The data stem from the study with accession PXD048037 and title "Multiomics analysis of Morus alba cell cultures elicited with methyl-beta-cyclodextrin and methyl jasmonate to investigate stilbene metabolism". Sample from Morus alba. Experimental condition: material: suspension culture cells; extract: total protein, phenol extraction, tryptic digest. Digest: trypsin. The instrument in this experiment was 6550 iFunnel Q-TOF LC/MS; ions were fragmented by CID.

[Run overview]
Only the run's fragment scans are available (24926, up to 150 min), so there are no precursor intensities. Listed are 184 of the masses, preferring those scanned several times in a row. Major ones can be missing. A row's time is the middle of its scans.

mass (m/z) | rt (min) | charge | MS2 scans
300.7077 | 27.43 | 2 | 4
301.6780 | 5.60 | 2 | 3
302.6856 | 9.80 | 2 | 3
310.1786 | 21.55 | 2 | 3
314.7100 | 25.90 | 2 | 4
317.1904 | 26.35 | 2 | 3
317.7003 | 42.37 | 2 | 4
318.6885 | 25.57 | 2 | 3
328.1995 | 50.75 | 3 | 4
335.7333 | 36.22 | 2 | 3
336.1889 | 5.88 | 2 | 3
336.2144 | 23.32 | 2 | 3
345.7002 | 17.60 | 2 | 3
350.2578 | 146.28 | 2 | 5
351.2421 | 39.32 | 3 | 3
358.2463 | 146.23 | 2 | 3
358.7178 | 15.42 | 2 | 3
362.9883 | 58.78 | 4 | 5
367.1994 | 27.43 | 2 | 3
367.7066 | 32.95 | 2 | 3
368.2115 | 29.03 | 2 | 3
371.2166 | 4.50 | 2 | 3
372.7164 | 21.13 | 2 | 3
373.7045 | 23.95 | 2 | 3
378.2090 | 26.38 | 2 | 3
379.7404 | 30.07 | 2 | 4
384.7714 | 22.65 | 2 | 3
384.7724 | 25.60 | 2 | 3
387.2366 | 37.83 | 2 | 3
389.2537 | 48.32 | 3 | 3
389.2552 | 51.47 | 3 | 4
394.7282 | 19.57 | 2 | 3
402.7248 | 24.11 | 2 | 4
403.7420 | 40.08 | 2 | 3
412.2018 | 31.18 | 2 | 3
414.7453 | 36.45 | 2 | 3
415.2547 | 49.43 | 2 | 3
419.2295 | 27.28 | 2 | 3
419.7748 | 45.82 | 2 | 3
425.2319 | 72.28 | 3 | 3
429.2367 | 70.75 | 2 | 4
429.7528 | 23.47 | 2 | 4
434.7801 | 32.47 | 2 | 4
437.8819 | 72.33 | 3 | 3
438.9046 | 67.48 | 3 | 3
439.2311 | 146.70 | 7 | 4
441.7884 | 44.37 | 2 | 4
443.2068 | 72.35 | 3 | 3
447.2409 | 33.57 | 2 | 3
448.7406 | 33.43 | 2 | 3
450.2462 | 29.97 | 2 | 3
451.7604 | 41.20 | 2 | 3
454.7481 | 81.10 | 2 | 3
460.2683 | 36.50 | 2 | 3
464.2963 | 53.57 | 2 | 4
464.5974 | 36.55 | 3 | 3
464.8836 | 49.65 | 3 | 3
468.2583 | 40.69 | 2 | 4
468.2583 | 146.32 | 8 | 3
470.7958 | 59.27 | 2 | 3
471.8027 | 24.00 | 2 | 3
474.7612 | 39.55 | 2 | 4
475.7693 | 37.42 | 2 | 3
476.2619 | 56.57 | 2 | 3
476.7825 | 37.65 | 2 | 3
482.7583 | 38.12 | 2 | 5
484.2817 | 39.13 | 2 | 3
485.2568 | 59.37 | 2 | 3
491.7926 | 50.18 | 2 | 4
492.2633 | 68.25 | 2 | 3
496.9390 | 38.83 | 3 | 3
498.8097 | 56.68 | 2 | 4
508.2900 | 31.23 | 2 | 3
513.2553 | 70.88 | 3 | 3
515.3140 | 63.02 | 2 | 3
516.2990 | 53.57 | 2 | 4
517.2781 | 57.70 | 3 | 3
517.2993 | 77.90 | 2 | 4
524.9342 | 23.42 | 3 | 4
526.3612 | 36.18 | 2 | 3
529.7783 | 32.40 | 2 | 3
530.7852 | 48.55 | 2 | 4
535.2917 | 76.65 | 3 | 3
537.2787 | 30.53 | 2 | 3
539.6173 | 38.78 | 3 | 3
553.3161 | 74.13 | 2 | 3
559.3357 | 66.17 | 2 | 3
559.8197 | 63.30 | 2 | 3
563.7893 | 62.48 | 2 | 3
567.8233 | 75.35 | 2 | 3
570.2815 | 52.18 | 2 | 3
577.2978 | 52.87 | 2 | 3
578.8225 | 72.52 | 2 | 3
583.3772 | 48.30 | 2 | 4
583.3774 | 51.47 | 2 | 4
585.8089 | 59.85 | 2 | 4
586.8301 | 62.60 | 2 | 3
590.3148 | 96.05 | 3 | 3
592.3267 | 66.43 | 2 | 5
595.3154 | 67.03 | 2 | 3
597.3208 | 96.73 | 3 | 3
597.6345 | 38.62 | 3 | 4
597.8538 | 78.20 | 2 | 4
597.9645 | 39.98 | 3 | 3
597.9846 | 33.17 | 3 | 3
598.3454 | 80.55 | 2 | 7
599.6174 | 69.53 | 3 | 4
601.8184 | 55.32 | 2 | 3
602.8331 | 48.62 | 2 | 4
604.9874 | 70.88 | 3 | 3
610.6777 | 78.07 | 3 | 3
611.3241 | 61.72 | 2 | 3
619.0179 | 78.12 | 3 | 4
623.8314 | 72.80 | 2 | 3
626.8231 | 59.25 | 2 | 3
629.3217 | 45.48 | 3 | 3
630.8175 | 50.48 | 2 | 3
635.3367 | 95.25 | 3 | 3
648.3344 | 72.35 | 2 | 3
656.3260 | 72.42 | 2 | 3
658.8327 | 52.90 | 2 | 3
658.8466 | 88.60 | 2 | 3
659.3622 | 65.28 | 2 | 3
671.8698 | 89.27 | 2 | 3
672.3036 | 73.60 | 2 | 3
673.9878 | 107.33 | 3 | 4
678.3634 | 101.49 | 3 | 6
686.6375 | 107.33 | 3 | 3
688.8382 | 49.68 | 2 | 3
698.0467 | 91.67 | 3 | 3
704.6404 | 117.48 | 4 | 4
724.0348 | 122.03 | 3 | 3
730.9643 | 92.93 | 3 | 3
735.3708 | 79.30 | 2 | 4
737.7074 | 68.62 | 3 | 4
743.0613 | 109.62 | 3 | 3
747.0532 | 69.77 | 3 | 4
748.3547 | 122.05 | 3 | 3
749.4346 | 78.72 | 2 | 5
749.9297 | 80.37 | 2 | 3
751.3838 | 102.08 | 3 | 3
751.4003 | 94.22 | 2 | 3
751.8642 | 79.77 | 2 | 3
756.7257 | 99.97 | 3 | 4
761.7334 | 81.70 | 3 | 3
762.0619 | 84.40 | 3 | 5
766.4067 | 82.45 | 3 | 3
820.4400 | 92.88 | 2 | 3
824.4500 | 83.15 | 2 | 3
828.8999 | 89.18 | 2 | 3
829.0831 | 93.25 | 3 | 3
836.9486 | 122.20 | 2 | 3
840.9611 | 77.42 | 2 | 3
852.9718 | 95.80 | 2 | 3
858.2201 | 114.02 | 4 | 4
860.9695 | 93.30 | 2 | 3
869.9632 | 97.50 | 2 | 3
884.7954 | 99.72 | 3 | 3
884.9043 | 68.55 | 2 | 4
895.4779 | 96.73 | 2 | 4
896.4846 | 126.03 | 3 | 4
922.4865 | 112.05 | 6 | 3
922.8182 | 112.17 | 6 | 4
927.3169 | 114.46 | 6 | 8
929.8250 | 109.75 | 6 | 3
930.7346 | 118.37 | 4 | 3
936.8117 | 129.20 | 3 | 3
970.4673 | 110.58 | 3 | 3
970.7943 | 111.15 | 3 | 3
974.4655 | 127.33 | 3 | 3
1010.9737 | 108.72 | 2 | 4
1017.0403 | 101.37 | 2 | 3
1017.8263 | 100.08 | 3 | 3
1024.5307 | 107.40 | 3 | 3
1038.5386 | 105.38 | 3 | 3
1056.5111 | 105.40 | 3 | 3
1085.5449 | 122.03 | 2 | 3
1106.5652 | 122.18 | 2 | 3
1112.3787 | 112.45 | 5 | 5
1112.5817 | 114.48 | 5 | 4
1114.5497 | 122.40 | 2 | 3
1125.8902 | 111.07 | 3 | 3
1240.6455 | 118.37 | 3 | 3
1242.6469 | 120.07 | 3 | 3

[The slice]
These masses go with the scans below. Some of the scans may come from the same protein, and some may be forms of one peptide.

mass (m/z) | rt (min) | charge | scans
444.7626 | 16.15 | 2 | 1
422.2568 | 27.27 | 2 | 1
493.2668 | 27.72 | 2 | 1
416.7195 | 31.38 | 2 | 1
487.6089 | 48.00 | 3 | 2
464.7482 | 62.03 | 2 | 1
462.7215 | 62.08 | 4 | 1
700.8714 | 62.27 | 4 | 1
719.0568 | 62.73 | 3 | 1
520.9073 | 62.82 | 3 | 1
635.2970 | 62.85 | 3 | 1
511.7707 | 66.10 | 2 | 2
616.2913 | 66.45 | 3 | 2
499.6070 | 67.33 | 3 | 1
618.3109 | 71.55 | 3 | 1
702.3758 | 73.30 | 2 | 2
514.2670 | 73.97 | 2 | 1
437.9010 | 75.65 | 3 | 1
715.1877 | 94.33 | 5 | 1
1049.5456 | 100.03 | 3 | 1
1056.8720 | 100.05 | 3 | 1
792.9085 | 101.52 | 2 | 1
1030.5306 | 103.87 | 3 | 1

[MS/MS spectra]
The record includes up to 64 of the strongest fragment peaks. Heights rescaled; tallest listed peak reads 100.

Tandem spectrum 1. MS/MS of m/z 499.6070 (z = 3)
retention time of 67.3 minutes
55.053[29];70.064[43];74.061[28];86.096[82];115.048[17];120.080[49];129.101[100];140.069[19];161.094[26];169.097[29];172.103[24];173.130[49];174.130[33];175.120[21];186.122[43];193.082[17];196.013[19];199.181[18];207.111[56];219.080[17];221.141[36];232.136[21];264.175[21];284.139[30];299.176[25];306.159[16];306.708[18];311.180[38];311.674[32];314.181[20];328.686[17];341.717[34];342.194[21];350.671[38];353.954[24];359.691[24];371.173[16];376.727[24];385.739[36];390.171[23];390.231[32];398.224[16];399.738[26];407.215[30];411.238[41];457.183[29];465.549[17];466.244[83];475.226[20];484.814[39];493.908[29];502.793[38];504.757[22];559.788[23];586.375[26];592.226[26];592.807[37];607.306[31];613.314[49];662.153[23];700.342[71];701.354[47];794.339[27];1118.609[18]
Marked peaks: imm. P (70.064); imm. L/I (86.096); imm. F (120.080); b(2)-NH3 (169.097); y(1) (175.120); b(2) (186.122); y(2) (232.136); b(5)++ (299.176); y(6)++ (350.671); internal PWS (371.173); b(7)-H2O++ (390.231); y(7)++ (407.215); y(4) (466.244); y(5) (613.314); y(6) (700.342); b(10) (1118.609)
Assignment: GKKPWSLSFSFGR, very strong, 99%
Source protein: Fructose-bisphosphate aldolase (L484_013807, W9R450, Morus notabilis)

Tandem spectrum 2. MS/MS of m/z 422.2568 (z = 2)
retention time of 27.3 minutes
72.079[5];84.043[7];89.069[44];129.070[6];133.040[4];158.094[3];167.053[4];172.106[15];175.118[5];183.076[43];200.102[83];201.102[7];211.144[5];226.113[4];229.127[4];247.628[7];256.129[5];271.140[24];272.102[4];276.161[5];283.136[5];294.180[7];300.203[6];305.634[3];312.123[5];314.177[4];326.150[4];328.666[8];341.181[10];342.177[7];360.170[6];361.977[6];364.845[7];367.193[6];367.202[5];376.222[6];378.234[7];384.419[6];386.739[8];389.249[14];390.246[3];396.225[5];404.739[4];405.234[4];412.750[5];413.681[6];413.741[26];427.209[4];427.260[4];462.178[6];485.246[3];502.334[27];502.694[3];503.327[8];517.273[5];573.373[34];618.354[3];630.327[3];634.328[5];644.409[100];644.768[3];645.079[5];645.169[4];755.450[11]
Marked peaks: y(1)-NH3 (158.094); a(2) (172.106); y(1) (175.118); b(2)-NH3 (183.076); b(2) (200.102); b(3) (271.140); b(4) (342.177); y(7)++ (386.739); y(3) (389.249); precursor-NH3++ (413.741); y(4) (502.334); y(5) (573.373); y(6) (644.409); y(7)-NH3 (755.450)
Assignment: AQAALLTR, very strong, 99%
Source protein: Fructose-bisphosphate aldolase (L484_013807, W9R450, Morus notabilis)

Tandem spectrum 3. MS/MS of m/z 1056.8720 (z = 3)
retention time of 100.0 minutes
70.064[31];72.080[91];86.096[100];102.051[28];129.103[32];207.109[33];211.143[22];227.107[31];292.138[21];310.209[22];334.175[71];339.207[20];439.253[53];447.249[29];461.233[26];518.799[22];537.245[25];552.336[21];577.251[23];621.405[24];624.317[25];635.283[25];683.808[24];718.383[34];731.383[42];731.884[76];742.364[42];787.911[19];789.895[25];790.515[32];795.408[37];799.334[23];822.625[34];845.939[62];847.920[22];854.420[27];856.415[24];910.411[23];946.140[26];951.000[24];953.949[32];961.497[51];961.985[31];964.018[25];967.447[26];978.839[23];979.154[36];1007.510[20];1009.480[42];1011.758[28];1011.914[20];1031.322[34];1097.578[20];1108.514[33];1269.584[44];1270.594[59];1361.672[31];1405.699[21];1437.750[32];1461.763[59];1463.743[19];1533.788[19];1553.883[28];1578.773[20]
Marked peaks: imm. P (70.064); imm. V (72.080); imm. L/I (86.096); y(1)-H2O (129.103); a(2) (207.109); internal GPH (292.138); internal LVP (310.209); b(3) (334.175); internal PIVE(+21.98) (461.233); internal PEILV (552.336); y(13)++ (731.383); y(7) (795.408); y(15)-NH3++ (847.920); y(15)++ (856.415); y(8) (910.411); y(17)++ (961.497); y(26)+++ (978.839); y(9) (1009.480); y(24)++ (1361.672); y(13) (1461.763)
Assignment: YAVIC(+57.02)QENGLVPIVEPEILVDGPHDIEK plus a sodium ion in place of a proton (+21.982 Da), site not determined, weak, 40%
Source protein: Fructose-bisphosphate aldolase (L484_013807, W9R450, Morus notabilis), if the peptide is right

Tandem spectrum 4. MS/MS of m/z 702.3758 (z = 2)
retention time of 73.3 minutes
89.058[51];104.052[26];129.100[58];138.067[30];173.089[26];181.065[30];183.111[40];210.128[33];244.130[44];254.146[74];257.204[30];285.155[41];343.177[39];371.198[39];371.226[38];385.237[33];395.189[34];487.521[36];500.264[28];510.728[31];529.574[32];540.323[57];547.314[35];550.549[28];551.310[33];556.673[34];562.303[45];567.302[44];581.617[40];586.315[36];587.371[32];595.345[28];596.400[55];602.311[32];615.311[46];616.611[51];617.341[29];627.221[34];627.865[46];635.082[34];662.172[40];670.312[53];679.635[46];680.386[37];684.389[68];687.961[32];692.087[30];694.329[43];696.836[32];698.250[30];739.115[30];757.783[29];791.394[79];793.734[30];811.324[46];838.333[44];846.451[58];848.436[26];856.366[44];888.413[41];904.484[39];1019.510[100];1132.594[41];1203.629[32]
Marked peaks: imm. M (104.052); y(1)-H2O (129.100); b(2)-H2O (183.111); b(3)-H2O (254.146); internal GIN (285.155); b(4) (385.237); b(5) (500.264); y(5) (562.303); b(6)-H2O (595.345); y(12)++ (602.311); b(7) (684.389); y(8) (791.394); y(9) (904.484); y(10) (1019.510); y(11) (1132.594); y(12) (1203.629)
Assignment: VTALDLAASGINMK, strong, 90%
Source protein: (S)-hydroxynitrile lyase (L484_020273, W9QGW4, Morus notabilis)

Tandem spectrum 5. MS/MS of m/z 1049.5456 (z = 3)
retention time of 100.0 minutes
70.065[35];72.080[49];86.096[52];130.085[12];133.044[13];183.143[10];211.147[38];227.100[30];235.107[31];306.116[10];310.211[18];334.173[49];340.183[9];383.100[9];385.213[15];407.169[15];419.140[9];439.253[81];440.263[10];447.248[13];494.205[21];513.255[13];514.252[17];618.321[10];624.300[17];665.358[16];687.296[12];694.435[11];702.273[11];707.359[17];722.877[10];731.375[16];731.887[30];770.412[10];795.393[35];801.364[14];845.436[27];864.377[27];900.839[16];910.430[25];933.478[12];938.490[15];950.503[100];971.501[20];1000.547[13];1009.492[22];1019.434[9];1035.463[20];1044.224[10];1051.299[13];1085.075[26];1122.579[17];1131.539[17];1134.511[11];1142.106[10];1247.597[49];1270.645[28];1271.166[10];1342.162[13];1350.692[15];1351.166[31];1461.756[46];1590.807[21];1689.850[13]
Marked peaks: imm. P (70.065); imm. V (72.080); imm. L/I (86.096); y(1)-NH3 (130.085); imm. C(cam) (133.044); internal EP (227.100); b(2) (235.107); internal LVP (310.211); b(3) (334.173); internal PEI (340.183); internal PIVE (439.253); y(5)-NH3 (624.300); y(13)-NH3++ (722.877); y(13)++ (731.375); y(7) (795.393); y(15)++ (845.436); b(7) (864.377); y(8) (910.430); y(17)++ (950.503); y(26)+++ (971.501); y(9) (1009.492); b(9) (1035.463); y(20)++ (1085.075); y(10) (1122.579); y(21)++ (1142.106); b(11) (1247.597); y(23)++ (1270.645); y(24)-NH3++ (1342.162); y(24)++ (1350.692); y(13) (1461.756); y(14) (1590.807); y(15) (1689.850)
Assignment: YAVIC(+57.02)QENGLVPIVEPEILVDGPHDIEK, very strong, 99%
Source protein: Fructose-bisphosphate aldolase (L484_013807, W9R450, Morus notabilis)

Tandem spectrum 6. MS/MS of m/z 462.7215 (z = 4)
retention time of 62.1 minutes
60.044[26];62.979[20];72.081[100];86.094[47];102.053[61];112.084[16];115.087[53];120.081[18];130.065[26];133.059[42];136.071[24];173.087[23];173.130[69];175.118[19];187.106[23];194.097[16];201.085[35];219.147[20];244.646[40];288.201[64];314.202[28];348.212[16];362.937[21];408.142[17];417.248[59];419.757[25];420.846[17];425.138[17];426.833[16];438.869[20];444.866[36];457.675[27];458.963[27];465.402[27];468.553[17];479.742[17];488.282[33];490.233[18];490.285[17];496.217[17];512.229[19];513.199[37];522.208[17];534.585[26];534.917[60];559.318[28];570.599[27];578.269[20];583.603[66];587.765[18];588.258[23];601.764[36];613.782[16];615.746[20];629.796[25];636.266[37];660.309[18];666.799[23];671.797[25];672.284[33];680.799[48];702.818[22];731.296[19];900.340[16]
Marked peaks: imm. S (60.044); imm. V (72.081); imm. L/I (86.094); imm. F (120.081); y(1) (175.118); a(2) (219.147); y(4)++ (244.646); y(2) (288.201); y(3) (417.248); y(4) (488.282); y(14)+++ (534.585); y(5) (559.318); y(15)+++ (583.603); b(10)++ (601.764); b(11)-H2O++ (636.266); b(12)-H2O++ (671.797); b(12)-NH3++ (672.284); b(12)++ (680.799)
Assignment: VFDKDQNGFISAAELR with a calcium ion in place of two protons (+37.947 Da); the site is not settled, strong, 90%
Source protein: Calmodulin-related protein (L484_022525, W9SI08, Morus notabilis)

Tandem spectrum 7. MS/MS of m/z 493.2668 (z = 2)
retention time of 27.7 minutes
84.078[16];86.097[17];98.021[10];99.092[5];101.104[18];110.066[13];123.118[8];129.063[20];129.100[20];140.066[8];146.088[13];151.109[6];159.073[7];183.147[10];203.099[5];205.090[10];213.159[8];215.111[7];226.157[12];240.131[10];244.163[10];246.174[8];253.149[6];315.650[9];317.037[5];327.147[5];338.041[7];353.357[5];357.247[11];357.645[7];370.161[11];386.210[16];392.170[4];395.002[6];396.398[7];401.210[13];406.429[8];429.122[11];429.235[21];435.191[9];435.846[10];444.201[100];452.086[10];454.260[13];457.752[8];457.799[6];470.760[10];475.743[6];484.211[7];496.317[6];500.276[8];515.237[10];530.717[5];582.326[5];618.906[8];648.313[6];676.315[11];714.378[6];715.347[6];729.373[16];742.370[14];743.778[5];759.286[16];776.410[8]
Marked peaks: imm. L/I (86.097); b(2) (129.063); y(1)-H2O (129.100); b(3)-NH3 (240.131); y(2) (244.163); y(3) (357.247); b(4) (386.210); y(7)++ (429.235); y(4)-NH3 (454.260); y(8)++ (457.752); b(5) (515.237); y(5)-H2O (582.326); a(7) (714.378); y(6) (729.373); b(7) (742.370)
Assignment: AGKEENIPK, very strong, 99%
Source protein: Fructose-bisphosphate aldolase (L484_013807, W9R450, Morus notabilis)

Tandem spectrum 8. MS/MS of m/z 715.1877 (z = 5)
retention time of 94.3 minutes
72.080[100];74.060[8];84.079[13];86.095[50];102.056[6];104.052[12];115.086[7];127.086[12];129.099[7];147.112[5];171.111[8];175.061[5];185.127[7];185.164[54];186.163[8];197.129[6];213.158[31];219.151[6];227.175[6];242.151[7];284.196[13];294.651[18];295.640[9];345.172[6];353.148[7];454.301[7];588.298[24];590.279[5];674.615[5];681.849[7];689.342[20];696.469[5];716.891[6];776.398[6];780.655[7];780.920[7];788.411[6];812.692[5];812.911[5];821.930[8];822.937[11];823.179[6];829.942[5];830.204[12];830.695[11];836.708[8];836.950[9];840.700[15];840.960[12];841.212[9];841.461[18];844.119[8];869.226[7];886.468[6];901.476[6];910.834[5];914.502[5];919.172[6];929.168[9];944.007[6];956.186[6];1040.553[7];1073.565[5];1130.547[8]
Marked peaks: none
Assignment: no confident match

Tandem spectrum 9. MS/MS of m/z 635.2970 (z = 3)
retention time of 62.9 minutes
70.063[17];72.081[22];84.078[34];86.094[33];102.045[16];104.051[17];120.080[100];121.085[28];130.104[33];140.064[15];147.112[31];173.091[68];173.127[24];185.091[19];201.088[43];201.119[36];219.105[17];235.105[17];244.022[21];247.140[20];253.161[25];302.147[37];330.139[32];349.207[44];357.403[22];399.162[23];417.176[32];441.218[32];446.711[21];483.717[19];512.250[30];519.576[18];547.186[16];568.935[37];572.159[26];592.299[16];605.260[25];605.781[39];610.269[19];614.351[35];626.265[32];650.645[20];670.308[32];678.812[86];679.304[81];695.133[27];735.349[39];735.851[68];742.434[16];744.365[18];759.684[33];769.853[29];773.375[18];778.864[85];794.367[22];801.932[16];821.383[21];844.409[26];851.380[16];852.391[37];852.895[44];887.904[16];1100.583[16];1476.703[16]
Marked peaks: imm. L/I (86.094); imm. F (120.080); imm. F 13C (121.085); y(1) (147.112); a(2) (173.091); b(2) (201.088); b(3)-H2O (330.139); y(3) (349.207); b(4)-H2O (417.176); y(9)++ (483.717); y(14)+++ (519.576); y(12)-NH3++ (670.308); y(12)++ (678.812); y(13)++ (735.349); y(13)++ 13C (735.851); y(14)-H2O++ (769.853); y(14)++ (778.864); y(7) (794.367); y(8) (851.380); y(15)++ (852.391); y(15)++ 13C (852.895); y(16)++ (887.904)
Assignment: EAFSLFDKDGDGC(+57.02)ITTK, very strong, 99%
Source protein: Calmodulin-related protein (L484_022525, W9SI08, Morus notabilis)

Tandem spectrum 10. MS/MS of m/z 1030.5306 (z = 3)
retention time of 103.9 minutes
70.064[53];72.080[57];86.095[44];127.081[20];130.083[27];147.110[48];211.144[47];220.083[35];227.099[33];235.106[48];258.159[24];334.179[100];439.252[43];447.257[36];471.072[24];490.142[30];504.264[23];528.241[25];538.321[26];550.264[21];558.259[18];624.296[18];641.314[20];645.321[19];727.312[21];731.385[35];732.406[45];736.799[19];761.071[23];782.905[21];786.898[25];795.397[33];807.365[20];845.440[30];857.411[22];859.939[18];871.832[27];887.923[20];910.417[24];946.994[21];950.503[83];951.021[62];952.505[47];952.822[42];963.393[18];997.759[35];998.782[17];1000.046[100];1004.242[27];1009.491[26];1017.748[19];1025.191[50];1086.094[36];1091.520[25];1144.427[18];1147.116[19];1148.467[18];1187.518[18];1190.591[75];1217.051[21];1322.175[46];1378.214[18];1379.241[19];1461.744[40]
Against scan 5, the neutral mass is about 57.04 Da lighter. Recurring here: scan 5's b(3), y(7), y(8), y(9), y(13), y(13)++, y(15)++ and y(17)++. Shifted by that mass, divided by the ion's charge: scan 5's y(24)++ to 1322.175.
Marked peaks: imm. P (70.064); imm. V (72.080); imm. L/I (86.095); y(1) (147.110); internal PI (211.144); b(2) (235.106); b(3) (334.179); internal PIVE (439.252); b(4) (447.257); y(4) (504.264); b(5) (550.264); y(5)-NH3 (624.296); y(5) (641.314); y(13)++ (731.385); y(14)-H2O++ (786.898); y(7) (795.397); b(7) (807.365); y(15)++ (845.440); y(8) (910.417); y(17)++ (950.503); y(18)++ (1000.046); y(9) (1009.491); b(10) (1091.520); b(11) (1190.591); y(24)++ (1322.175); y(13) (1461.744)
Assignment: YAVICQENGLVPIVEPEILVDGPHDIEK, very strong, 99%
Source protein: Fructose-bisphosphate aldolase (L484_013807, W9R450, Morus notabilis)

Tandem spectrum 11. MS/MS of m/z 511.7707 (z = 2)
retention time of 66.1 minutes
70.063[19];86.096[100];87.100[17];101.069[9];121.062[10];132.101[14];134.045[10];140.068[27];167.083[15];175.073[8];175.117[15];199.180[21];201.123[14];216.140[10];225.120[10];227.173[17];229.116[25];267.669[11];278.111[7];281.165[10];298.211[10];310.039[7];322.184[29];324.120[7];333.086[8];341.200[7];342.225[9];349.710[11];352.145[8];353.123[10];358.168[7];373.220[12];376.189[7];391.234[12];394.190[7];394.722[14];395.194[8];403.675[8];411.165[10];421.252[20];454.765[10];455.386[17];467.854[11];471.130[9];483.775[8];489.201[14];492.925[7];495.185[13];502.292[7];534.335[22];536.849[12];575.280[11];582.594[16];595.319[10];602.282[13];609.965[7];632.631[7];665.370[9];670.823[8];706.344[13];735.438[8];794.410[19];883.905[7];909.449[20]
Marked peaks: imm. L/I (86.096); imm. L/I 13C (87.100); y(1) (175.117); a(2) (201.123); b(2) (229.116); y(4)++ (267.669); y(2) (322.184); y(3) (421.252); b(4) (489.201); y(4) (534.335); b(5) (602.282); y(5) (665.370); y(6) (794.410); y(7) (909.449)
Assignment: LDEMIVFR, very strong, 99%
Source protein: Chaperone protein ClpC (L484_005193, W9RJJ7, Morus notabilis)

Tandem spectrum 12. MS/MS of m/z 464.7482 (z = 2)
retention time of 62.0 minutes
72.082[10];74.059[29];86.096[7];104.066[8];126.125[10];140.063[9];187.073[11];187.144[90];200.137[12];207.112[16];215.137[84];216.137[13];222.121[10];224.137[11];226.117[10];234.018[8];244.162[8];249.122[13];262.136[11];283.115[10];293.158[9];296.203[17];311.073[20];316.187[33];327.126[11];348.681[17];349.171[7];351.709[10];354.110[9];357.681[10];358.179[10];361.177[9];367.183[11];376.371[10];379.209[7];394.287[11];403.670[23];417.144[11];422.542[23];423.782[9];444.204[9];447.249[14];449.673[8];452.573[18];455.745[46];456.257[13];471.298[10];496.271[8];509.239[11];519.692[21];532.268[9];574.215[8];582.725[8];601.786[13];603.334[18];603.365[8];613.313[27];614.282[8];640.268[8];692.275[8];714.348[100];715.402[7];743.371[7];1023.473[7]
Marked peaks: none
Assignment: unassigned

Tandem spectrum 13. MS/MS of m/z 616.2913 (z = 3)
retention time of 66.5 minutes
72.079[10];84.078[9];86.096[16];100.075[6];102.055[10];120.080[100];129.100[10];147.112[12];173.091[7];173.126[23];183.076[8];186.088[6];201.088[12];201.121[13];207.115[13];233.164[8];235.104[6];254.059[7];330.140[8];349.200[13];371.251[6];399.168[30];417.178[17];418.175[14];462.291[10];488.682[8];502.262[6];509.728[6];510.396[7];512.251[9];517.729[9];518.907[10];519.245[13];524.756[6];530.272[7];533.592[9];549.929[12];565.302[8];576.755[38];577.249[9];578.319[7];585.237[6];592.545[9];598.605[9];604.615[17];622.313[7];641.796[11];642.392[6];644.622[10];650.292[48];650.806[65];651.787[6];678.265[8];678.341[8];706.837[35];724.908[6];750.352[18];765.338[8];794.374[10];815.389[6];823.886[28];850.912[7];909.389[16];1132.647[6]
Against scan 9, this peptide measures about 57.02 Da lighter. Shared peaks include scan 9's b(2) and y(1). Moved by the same mass, divided by the ion's charge: that scan's y(8) to 794.374, y(12)++ to 650.292, y(13)++ to 706.837, y(14)++ to 750.352, y(15)++ to 823.886.
Marked peaks: imm. L/I (86.096); a(1) (102.055); imm. F (120.080); y(1) (147.112); a(2) (173.091); internal SL-CO (173.126); b(2)-H2O (183.076); b(2) (201.088); internal SL (201.121); b(3)-H2O (330.140); b(4)-H2O (417.178); y(4) (462.291); y(10)++ (519.245); y(5) (565.302); y(11)++ (576.755); y(6) (622.313); b(12)++ (641.796); y(12)++ (650.292); y(13)++ (706.837); y(14)++ (750.352); y(8) (794.374); y(15)-NH3++ (815.389); y(15)++ (823.886); y(9) (909.389)
Assignment: EAFSLFDKDGDGCITTK, very strong, 99%
Source protein: Calmodulin-related protein (L484_022525, W9SI08, Morus notabilis)

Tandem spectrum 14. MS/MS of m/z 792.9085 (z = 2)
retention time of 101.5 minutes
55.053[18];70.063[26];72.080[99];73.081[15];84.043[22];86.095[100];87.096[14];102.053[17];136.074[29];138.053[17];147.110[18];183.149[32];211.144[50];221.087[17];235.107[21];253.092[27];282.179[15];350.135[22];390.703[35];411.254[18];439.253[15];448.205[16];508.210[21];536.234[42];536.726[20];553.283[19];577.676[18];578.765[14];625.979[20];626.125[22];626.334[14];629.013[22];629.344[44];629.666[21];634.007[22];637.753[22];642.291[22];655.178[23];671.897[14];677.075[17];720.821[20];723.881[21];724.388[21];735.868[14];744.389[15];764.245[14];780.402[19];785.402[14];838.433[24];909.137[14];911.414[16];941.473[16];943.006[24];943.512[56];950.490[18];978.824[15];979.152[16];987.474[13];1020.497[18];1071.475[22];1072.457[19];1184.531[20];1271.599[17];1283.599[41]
Marked peaks: none
Assignment: no confident match

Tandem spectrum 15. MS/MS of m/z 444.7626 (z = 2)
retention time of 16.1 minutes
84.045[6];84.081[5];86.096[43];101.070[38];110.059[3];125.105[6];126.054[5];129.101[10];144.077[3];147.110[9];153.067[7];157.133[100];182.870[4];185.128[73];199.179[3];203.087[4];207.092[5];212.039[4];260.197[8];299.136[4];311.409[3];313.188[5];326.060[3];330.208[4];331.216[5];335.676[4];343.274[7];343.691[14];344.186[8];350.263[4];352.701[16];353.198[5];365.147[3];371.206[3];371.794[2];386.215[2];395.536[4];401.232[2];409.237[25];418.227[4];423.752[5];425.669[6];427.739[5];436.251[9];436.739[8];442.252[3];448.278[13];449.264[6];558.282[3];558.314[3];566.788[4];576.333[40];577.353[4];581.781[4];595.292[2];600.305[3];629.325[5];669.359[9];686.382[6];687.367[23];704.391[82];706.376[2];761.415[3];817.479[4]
Marked peaks: imm. Q-NH3 (84.045); imm. K-NH3 (84.081); imm. L/I (86.096); imm. Q (101.070); y(1)-H2O (129.101); a(2) (157.133); b(2) (185.128); y(2) (260.197); b(3) (313.188); y(6)-H2O++ (343.691); y(6)-NH3++ (344.186); y(6)++ (352.701); y(7)++ (409.237); precursor-NH3++ (436.251); y(4) (448.278); y(5) (576.333); b(6) (629.325); y(6)-H2O (686.382); y(6)-NH3 (687.367); y(6) (704.391); y(7) (817.479)
Assignment: ALQQSTLK, strong, 95%
Source protein: Fructose-bisphosphate aldolase (L484_013807, W9R450, Morus notabilis)

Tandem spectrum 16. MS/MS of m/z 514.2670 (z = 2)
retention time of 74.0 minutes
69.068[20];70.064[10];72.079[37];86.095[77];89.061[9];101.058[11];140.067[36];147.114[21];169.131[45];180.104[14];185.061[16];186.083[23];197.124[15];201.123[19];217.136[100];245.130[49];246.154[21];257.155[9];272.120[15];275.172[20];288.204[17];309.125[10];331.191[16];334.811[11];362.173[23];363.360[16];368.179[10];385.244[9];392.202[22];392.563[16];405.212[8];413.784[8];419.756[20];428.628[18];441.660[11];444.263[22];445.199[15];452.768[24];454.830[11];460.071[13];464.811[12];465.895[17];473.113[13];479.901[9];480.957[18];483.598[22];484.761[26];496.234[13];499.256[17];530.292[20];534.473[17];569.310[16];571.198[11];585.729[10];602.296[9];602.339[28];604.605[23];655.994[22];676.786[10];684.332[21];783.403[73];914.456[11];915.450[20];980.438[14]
Marked peaks: imm. V (72.079); imm. L/I (86.095); y(1) (147.114); a(2) (217.136); b(2) (245.130); y(2) (275.172); internal VDF (362.173); y(6)++ (392.202); y(3)-NH3 (405.212); y(4) (569.310); y(5) (684.332); y(6) (783.403); y(7) (914.456)
Assignment: LMVDFFQK, very strong, 99%
Source protein: Sucrose synthase (L484_011123, W9QMM2, Morus notabilis)

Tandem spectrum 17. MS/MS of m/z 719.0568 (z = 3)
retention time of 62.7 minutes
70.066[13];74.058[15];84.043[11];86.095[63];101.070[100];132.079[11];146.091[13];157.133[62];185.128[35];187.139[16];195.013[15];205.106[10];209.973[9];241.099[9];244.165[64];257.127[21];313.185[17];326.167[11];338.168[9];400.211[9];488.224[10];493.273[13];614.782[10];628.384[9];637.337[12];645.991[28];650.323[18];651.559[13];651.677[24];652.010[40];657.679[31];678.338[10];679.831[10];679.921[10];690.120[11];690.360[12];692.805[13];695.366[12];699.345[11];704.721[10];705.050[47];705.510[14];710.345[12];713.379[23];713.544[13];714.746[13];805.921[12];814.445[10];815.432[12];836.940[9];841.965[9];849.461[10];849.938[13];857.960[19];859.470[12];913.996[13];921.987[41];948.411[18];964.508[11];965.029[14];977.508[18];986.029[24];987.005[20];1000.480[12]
Marked peaks: imm. P (70.066); imm. E-H2O (84.043); imm. L/I (86.095); imm. Q (101.070); a(2) (157.133); b(2) (185.128); y(2) (244.165); b(3) (313.185); y(9)++ (493.273); y(17)+++ (657.679); precursor-NH3+++ (713.379); y(14)-NH3++ (805.921); y(14)++ (814.445); y(15)-NH3++ (849.461); y(15)++ (857.960); y(16)++ (921.987); y(17)-NH3++ (977.508); y(17)++ (986.029)
Assignment: ALQQSTLK(+43.01)AWAGKEENIPK, very weak, 15%; alternatively ALQQSTLKAWAGKEENIPK(+43.01), very weak, 10%; alternatively ALQQSTLKAWAGK(+43.01)EENIPK, very weak, 10%
Source protein: Fructose-bisphosphate aldolase (L484_013807, W9R450, Morus notabilis), if the peptide is right

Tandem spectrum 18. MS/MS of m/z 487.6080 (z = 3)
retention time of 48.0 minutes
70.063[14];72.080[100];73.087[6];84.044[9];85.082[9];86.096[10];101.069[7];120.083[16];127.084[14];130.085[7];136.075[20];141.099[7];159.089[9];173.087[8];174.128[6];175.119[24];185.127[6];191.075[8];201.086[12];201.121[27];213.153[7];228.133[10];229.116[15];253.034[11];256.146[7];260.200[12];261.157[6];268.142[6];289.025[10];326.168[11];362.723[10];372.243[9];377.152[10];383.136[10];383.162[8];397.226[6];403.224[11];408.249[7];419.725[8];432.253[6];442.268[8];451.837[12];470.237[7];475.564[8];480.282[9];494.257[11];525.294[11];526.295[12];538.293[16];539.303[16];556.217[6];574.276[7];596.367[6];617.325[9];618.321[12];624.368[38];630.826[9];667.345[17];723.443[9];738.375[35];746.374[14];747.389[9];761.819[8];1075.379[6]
Marked peaks: imm. P (70.063); imm. V (72.080); imm. E-H2O (84.044); imm. Y (136.075); y(1) (175.119); internal PEV (326.168); b(5) (525.294); y(4) (538.293); y(11)++ (617.325); b(6) (624.368); y(5) (667.345); b(7) (723.443); y(6) (738.375)
Assignment: KVAPEVVAEYTVR, very strong, 99%
Source protein: a variant or close relative of Fructose-bisphosphate aldolase (L484_013807, W9R450, Morus notabilis)

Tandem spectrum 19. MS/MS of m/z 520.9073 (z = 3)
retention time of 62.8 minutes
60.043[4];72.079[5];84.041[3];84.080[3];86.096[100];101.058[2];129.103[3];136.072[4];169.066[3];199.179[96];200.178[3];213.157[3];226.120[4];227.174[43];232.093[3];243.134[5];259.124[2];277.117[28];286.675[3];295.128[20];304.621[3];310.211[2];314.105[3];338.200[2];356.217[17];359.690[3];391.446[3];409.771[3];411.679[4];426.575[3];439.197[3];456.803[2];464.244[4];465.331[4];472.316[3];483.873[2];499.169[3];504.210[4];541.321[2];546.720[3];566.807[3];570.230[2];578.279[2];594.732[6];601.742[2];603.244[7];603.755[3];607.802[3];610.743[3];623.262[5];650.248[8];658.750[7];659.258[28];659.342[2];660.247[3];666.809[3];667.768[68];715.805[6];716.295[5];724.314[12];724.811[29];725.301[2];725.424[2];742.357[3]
Marked peaks: none
Assignment: unassigned

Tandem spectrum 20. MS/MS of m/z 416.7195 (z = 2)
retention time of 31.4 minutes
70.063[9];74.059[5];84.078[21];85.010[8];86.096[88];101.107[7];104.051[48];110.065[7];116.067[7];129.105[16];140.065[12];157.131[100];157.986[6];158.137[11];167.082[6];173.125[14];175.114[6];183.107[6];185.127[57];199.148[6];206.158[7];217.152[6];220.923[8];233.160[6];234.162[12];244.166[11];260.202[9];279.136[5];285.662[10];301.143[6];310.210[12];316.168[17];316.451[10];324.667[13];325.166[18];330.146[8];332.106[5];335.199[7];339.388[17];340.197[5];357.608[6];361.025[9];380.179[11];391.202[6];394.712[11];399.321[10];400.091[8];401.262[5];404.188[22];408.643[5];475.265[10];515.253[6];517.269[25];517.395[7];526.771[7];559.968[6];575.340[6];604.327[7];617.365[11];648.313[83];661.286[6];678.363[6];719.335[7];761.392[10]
Marked peaks: imm. L/I (86.096); imm. M (104.051); a(2) (157.131); b(2) (185.127); b(3) (316.168); y(5)++ (324.667); y(3) (404.188); y(4) (517.269); y(5) (648.313); y(6) (761.392)
Assignment: ALMLNDR, strong, 90%
Source protein: Sucrose synthase (L484_011123, W9QMM2, Morus notabilis)

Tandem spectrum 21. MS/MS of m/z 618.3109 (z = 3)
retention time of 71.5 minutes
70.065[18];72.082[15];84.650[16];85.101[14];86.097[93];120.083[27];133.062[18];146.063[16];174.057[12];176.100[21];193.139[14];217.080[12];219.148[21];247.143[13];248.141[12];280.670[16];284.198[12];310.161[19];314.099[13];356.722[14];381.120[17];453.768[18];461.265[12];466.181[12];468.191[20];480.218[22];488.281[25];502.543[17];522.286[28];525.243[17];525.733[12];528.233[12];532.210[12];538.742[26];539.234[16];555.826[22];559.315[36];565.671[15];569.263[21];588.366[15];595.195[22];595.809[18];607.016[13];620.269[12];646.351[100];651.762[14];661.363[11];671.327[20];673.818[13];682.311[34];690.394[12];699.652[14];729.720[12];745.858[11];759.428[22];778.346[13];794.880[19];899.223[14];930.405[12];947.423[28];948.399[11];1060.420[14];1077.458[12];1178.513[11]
Marked peaks: imm. V (72.082); imm. L/I (86.097); imm. F (120.083); a(2) (219.148); b(2) (247.143); y(4) (488.281); b(9)-H2O++ (538.742); b(9)-NH3++ (539.234); y(5) (559.315); y(6) (646.351); y(7) (759.428); y(14)-H2O++ (794.880); b(8)-NH3 (930.405); b(8) (947.423); b(9)-NH3 (1077.458)
Assignment: VFDK(+43.01)DQNGFISAAELR, very weak, 35%
Source protein: Calmodulin-related protein (L484_022525, W9SI08, Morus notabilis), if the peptide is right

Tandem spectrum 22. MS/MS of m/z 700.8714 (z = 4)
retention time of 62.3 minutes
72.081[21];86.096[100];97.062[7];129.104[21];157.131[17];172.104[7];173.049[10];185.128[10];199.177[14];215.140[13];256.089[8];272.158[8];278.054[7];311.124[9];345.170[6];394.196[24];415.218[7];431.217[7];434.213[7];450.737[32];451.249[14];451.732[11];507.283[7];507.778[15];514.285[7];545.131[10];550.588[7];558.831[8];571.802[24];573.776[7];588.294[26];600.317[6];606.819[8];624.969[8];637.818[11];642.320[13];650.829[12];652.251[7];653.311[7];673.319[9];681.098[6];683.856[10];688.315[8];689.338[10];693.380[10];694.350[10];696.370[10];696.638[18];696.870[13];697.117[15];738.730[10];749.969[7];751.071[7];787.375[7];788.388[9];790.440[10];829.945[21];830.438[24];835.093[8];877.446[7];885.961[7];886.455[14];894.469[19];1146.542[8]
Marked peaks: imm. V (72.081); imm. L/I (86.096); a(2) (157.131); b(2) (185.128); internal TL (215.140); internal GTL (272.158); y(7)++ (345.170); b(7)++ (394.196); b(8)++ (450.737); b(9)++ (507.283); b(10)++ (571.802); y(11)++ (573.776); y(6) (588.294); b(11)++ (600.317); y(12)++ (637.818); b(12)-NH3++ (642.320); b(12)++ (650.829); b(6) (688.315); y(7) (689.338); precursor-H2O++++ (696.370); b(7) (787.375); y(16)++ (829.945); y(17)-NH3++ (885.961); y(17)-NH3++ 13C (886.455); y(17)++ (894.469); y(11) (1146.542)
Assignment: ALNDHHVLLEGTLLKPNM(+15.99)VTPGSEAK, strong, 90%
Source protein: Fructose-bisphosphate aldolase (L484_013807, W9R450, Morus notabilis)

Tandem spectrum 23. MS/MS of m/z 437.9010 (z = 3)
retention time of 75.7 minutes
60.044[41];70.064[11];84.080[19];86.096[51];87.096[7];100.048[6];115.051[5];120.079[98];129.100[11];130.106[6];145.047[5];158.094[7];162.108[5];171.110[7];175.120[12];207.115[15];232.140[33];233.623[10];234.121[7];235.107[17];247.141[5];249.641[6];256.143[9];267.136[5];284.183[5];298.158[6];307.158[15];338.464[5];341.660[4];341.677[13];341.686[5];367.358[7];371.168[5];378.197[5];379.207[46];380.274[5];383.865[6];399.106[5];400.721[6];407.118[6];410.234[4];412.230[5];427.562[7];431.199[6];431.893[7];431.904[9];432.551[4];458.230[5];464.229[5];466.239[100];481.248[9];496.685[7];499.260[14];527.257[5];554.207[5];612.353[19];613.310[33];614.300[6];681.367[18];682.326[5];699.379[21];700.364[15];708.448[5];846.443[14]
Compared with scan 1, the neutral mass is about 185.12 Da lighter. The peaks in common include that scan's y(1), y(2), y(4) and y(5).
Marked peaks: imm. S (60.044); imm. P (70.064); imm. K-NH3 (84.080); imm. L/I (86.096); imm. F (120.079); y(1)-NH3 (158.094); y(1) (175.120); y(2) (232.140); y(4)++ (233.623); internal SF (235.107); y(5)-H2O++ (298.158); y(5)++ (307.158); b(6)-NH3++ (341.686); internal PWS (371.168); y(3) (379.207); b(3) (412.230); precursor-H2O+++ (431.893); y(4) (466.239); b(4)-H2O (481.248); b(4) (499.260); b(5) (612.353); y(5) (613.310); b(6)-H2O (681.367); y(6)-H2O (682.326); b(6) (699.379); b(7) (846.443)
Assignment: KPWSLSFSFGR, very strong, 99%
Source protein: Fructose-bisphosphate aldolase (L484_013807, W9R450, Morus notabilis)

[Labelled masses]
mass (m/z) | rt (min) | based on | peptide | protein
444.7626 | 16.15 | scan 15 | ALQQSTLK | Fructose-bisphosphate aldolase (W9R450)
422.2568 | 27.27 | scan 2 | AQAALLTR | Fructose-bisphosphate aldolase (W9R450)
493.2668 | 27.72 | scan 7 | AGKEENIPK | Fructose-bisphosphate aldolase (W9R450)
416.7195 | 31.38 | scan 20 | ALMLNDR | Sucrose synthase (W9QMM2)
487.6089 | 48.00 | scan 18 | KVAPEVVAEYTVR | a variant or close relative of Fructose-bisphosphate aldolase (W9R450)
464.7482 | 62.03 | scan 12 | unlabelled | -
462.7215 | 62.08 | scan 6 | VFDKDQNGFISAAELR and a calcium ion in place of two protons (+37.947 Da), position not fixed by the fragments | Calmodulin-related protein (W9SI08)
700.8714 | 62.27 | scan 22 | ALNDHHVLLEGTLLKPNM(+15.99)VTPGSEAK | Fructose-bisphosphate aldolase (W9R450)
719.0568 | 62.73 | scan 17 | ALQQSTLK(+43.01)AWAGKEENIPK (only a guess) | Fructose-bisphosphate aldolase (W9R450), if the peptide is right
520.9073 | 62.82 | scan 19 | unlabelled | -
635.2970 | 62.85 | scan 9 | EAFSLFDKDGDGC(+57.02)ITTK | Calmodulin-related protein (W9SI08)
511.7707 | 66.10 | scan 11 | LDEMIVFR | Chaperone protein ClpC (W9RJJ7)
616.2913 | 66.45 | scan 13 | EAFSLFDKDGDGCITTK | Calmodulin-related protein (W9SI08)
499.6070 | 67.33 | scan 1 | GKKPWSLSFSFGR | Fructose-bisphosphate aldolase (W9R450)
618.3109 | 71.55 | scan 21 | VFDK(+43.01)DQNGFISAAELR (only a guess) | Calmodulin-related protein (W9SI08), if the peptide is right
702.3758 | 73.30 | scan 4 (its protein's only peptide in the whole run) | VTALDLAASGINMK | (S)-hydroxynitrile lyase (W9QGW4) (rests on one peptide)
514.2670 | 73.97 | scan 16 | LMVDFFQK | Sucrose synthase (W9QMM2)
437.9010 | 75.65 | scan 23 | KPWSLSFSFGR | Fructose-bisphosphate aldolase (W9R450)
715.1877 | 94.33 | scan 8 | unlabelled | -
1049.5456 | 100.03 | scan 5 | YAVIC(+57.02)QENGLVPIVEPEILVDGPHDIEK | Fructose-bisphosphate aldolase (W9R450)
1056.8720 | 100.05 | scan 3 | YAVIC(+57.02)QENGLVPIVEPEILVDGPHDIEK with a sodium ion in place of a proton (+21.982 Da) (unlocalised) (only a guess) | Fructose-bisphosphate aldolase (W9R450), if the peptide is right
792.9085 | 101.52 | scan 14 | unlabelled | -
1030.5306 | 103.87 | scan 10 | YAVICQENGLVPIVEPEILVDGPHDIEK | Fructose-bisphosphate aldolase (W9R450)

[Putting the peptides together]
- Scans 1, 2, 5, 7, 10, 15, 18, 22 and 23: 8 peptides of Fructose-bisphosphate aldolase (L484_013807, W9R450, Morus notabilis) or of its close relatives. Scans 3 and 17 may belong here too.
- Scans 6, 9 and 13: 2 peptides of Calmodulin-related protein (L484_022525, W9SI08, Morus notabilis). These scans cover residues 15-31 and 92-107 of its 149 residues. Scan 21 may belong here too.
- Scans 16 and 20: 2 peptides of Sucrose synthase (L484_011123, W9QMM2, Morus notabilis). These scans cover residues 96-102 and 627-634 of its 714 residues.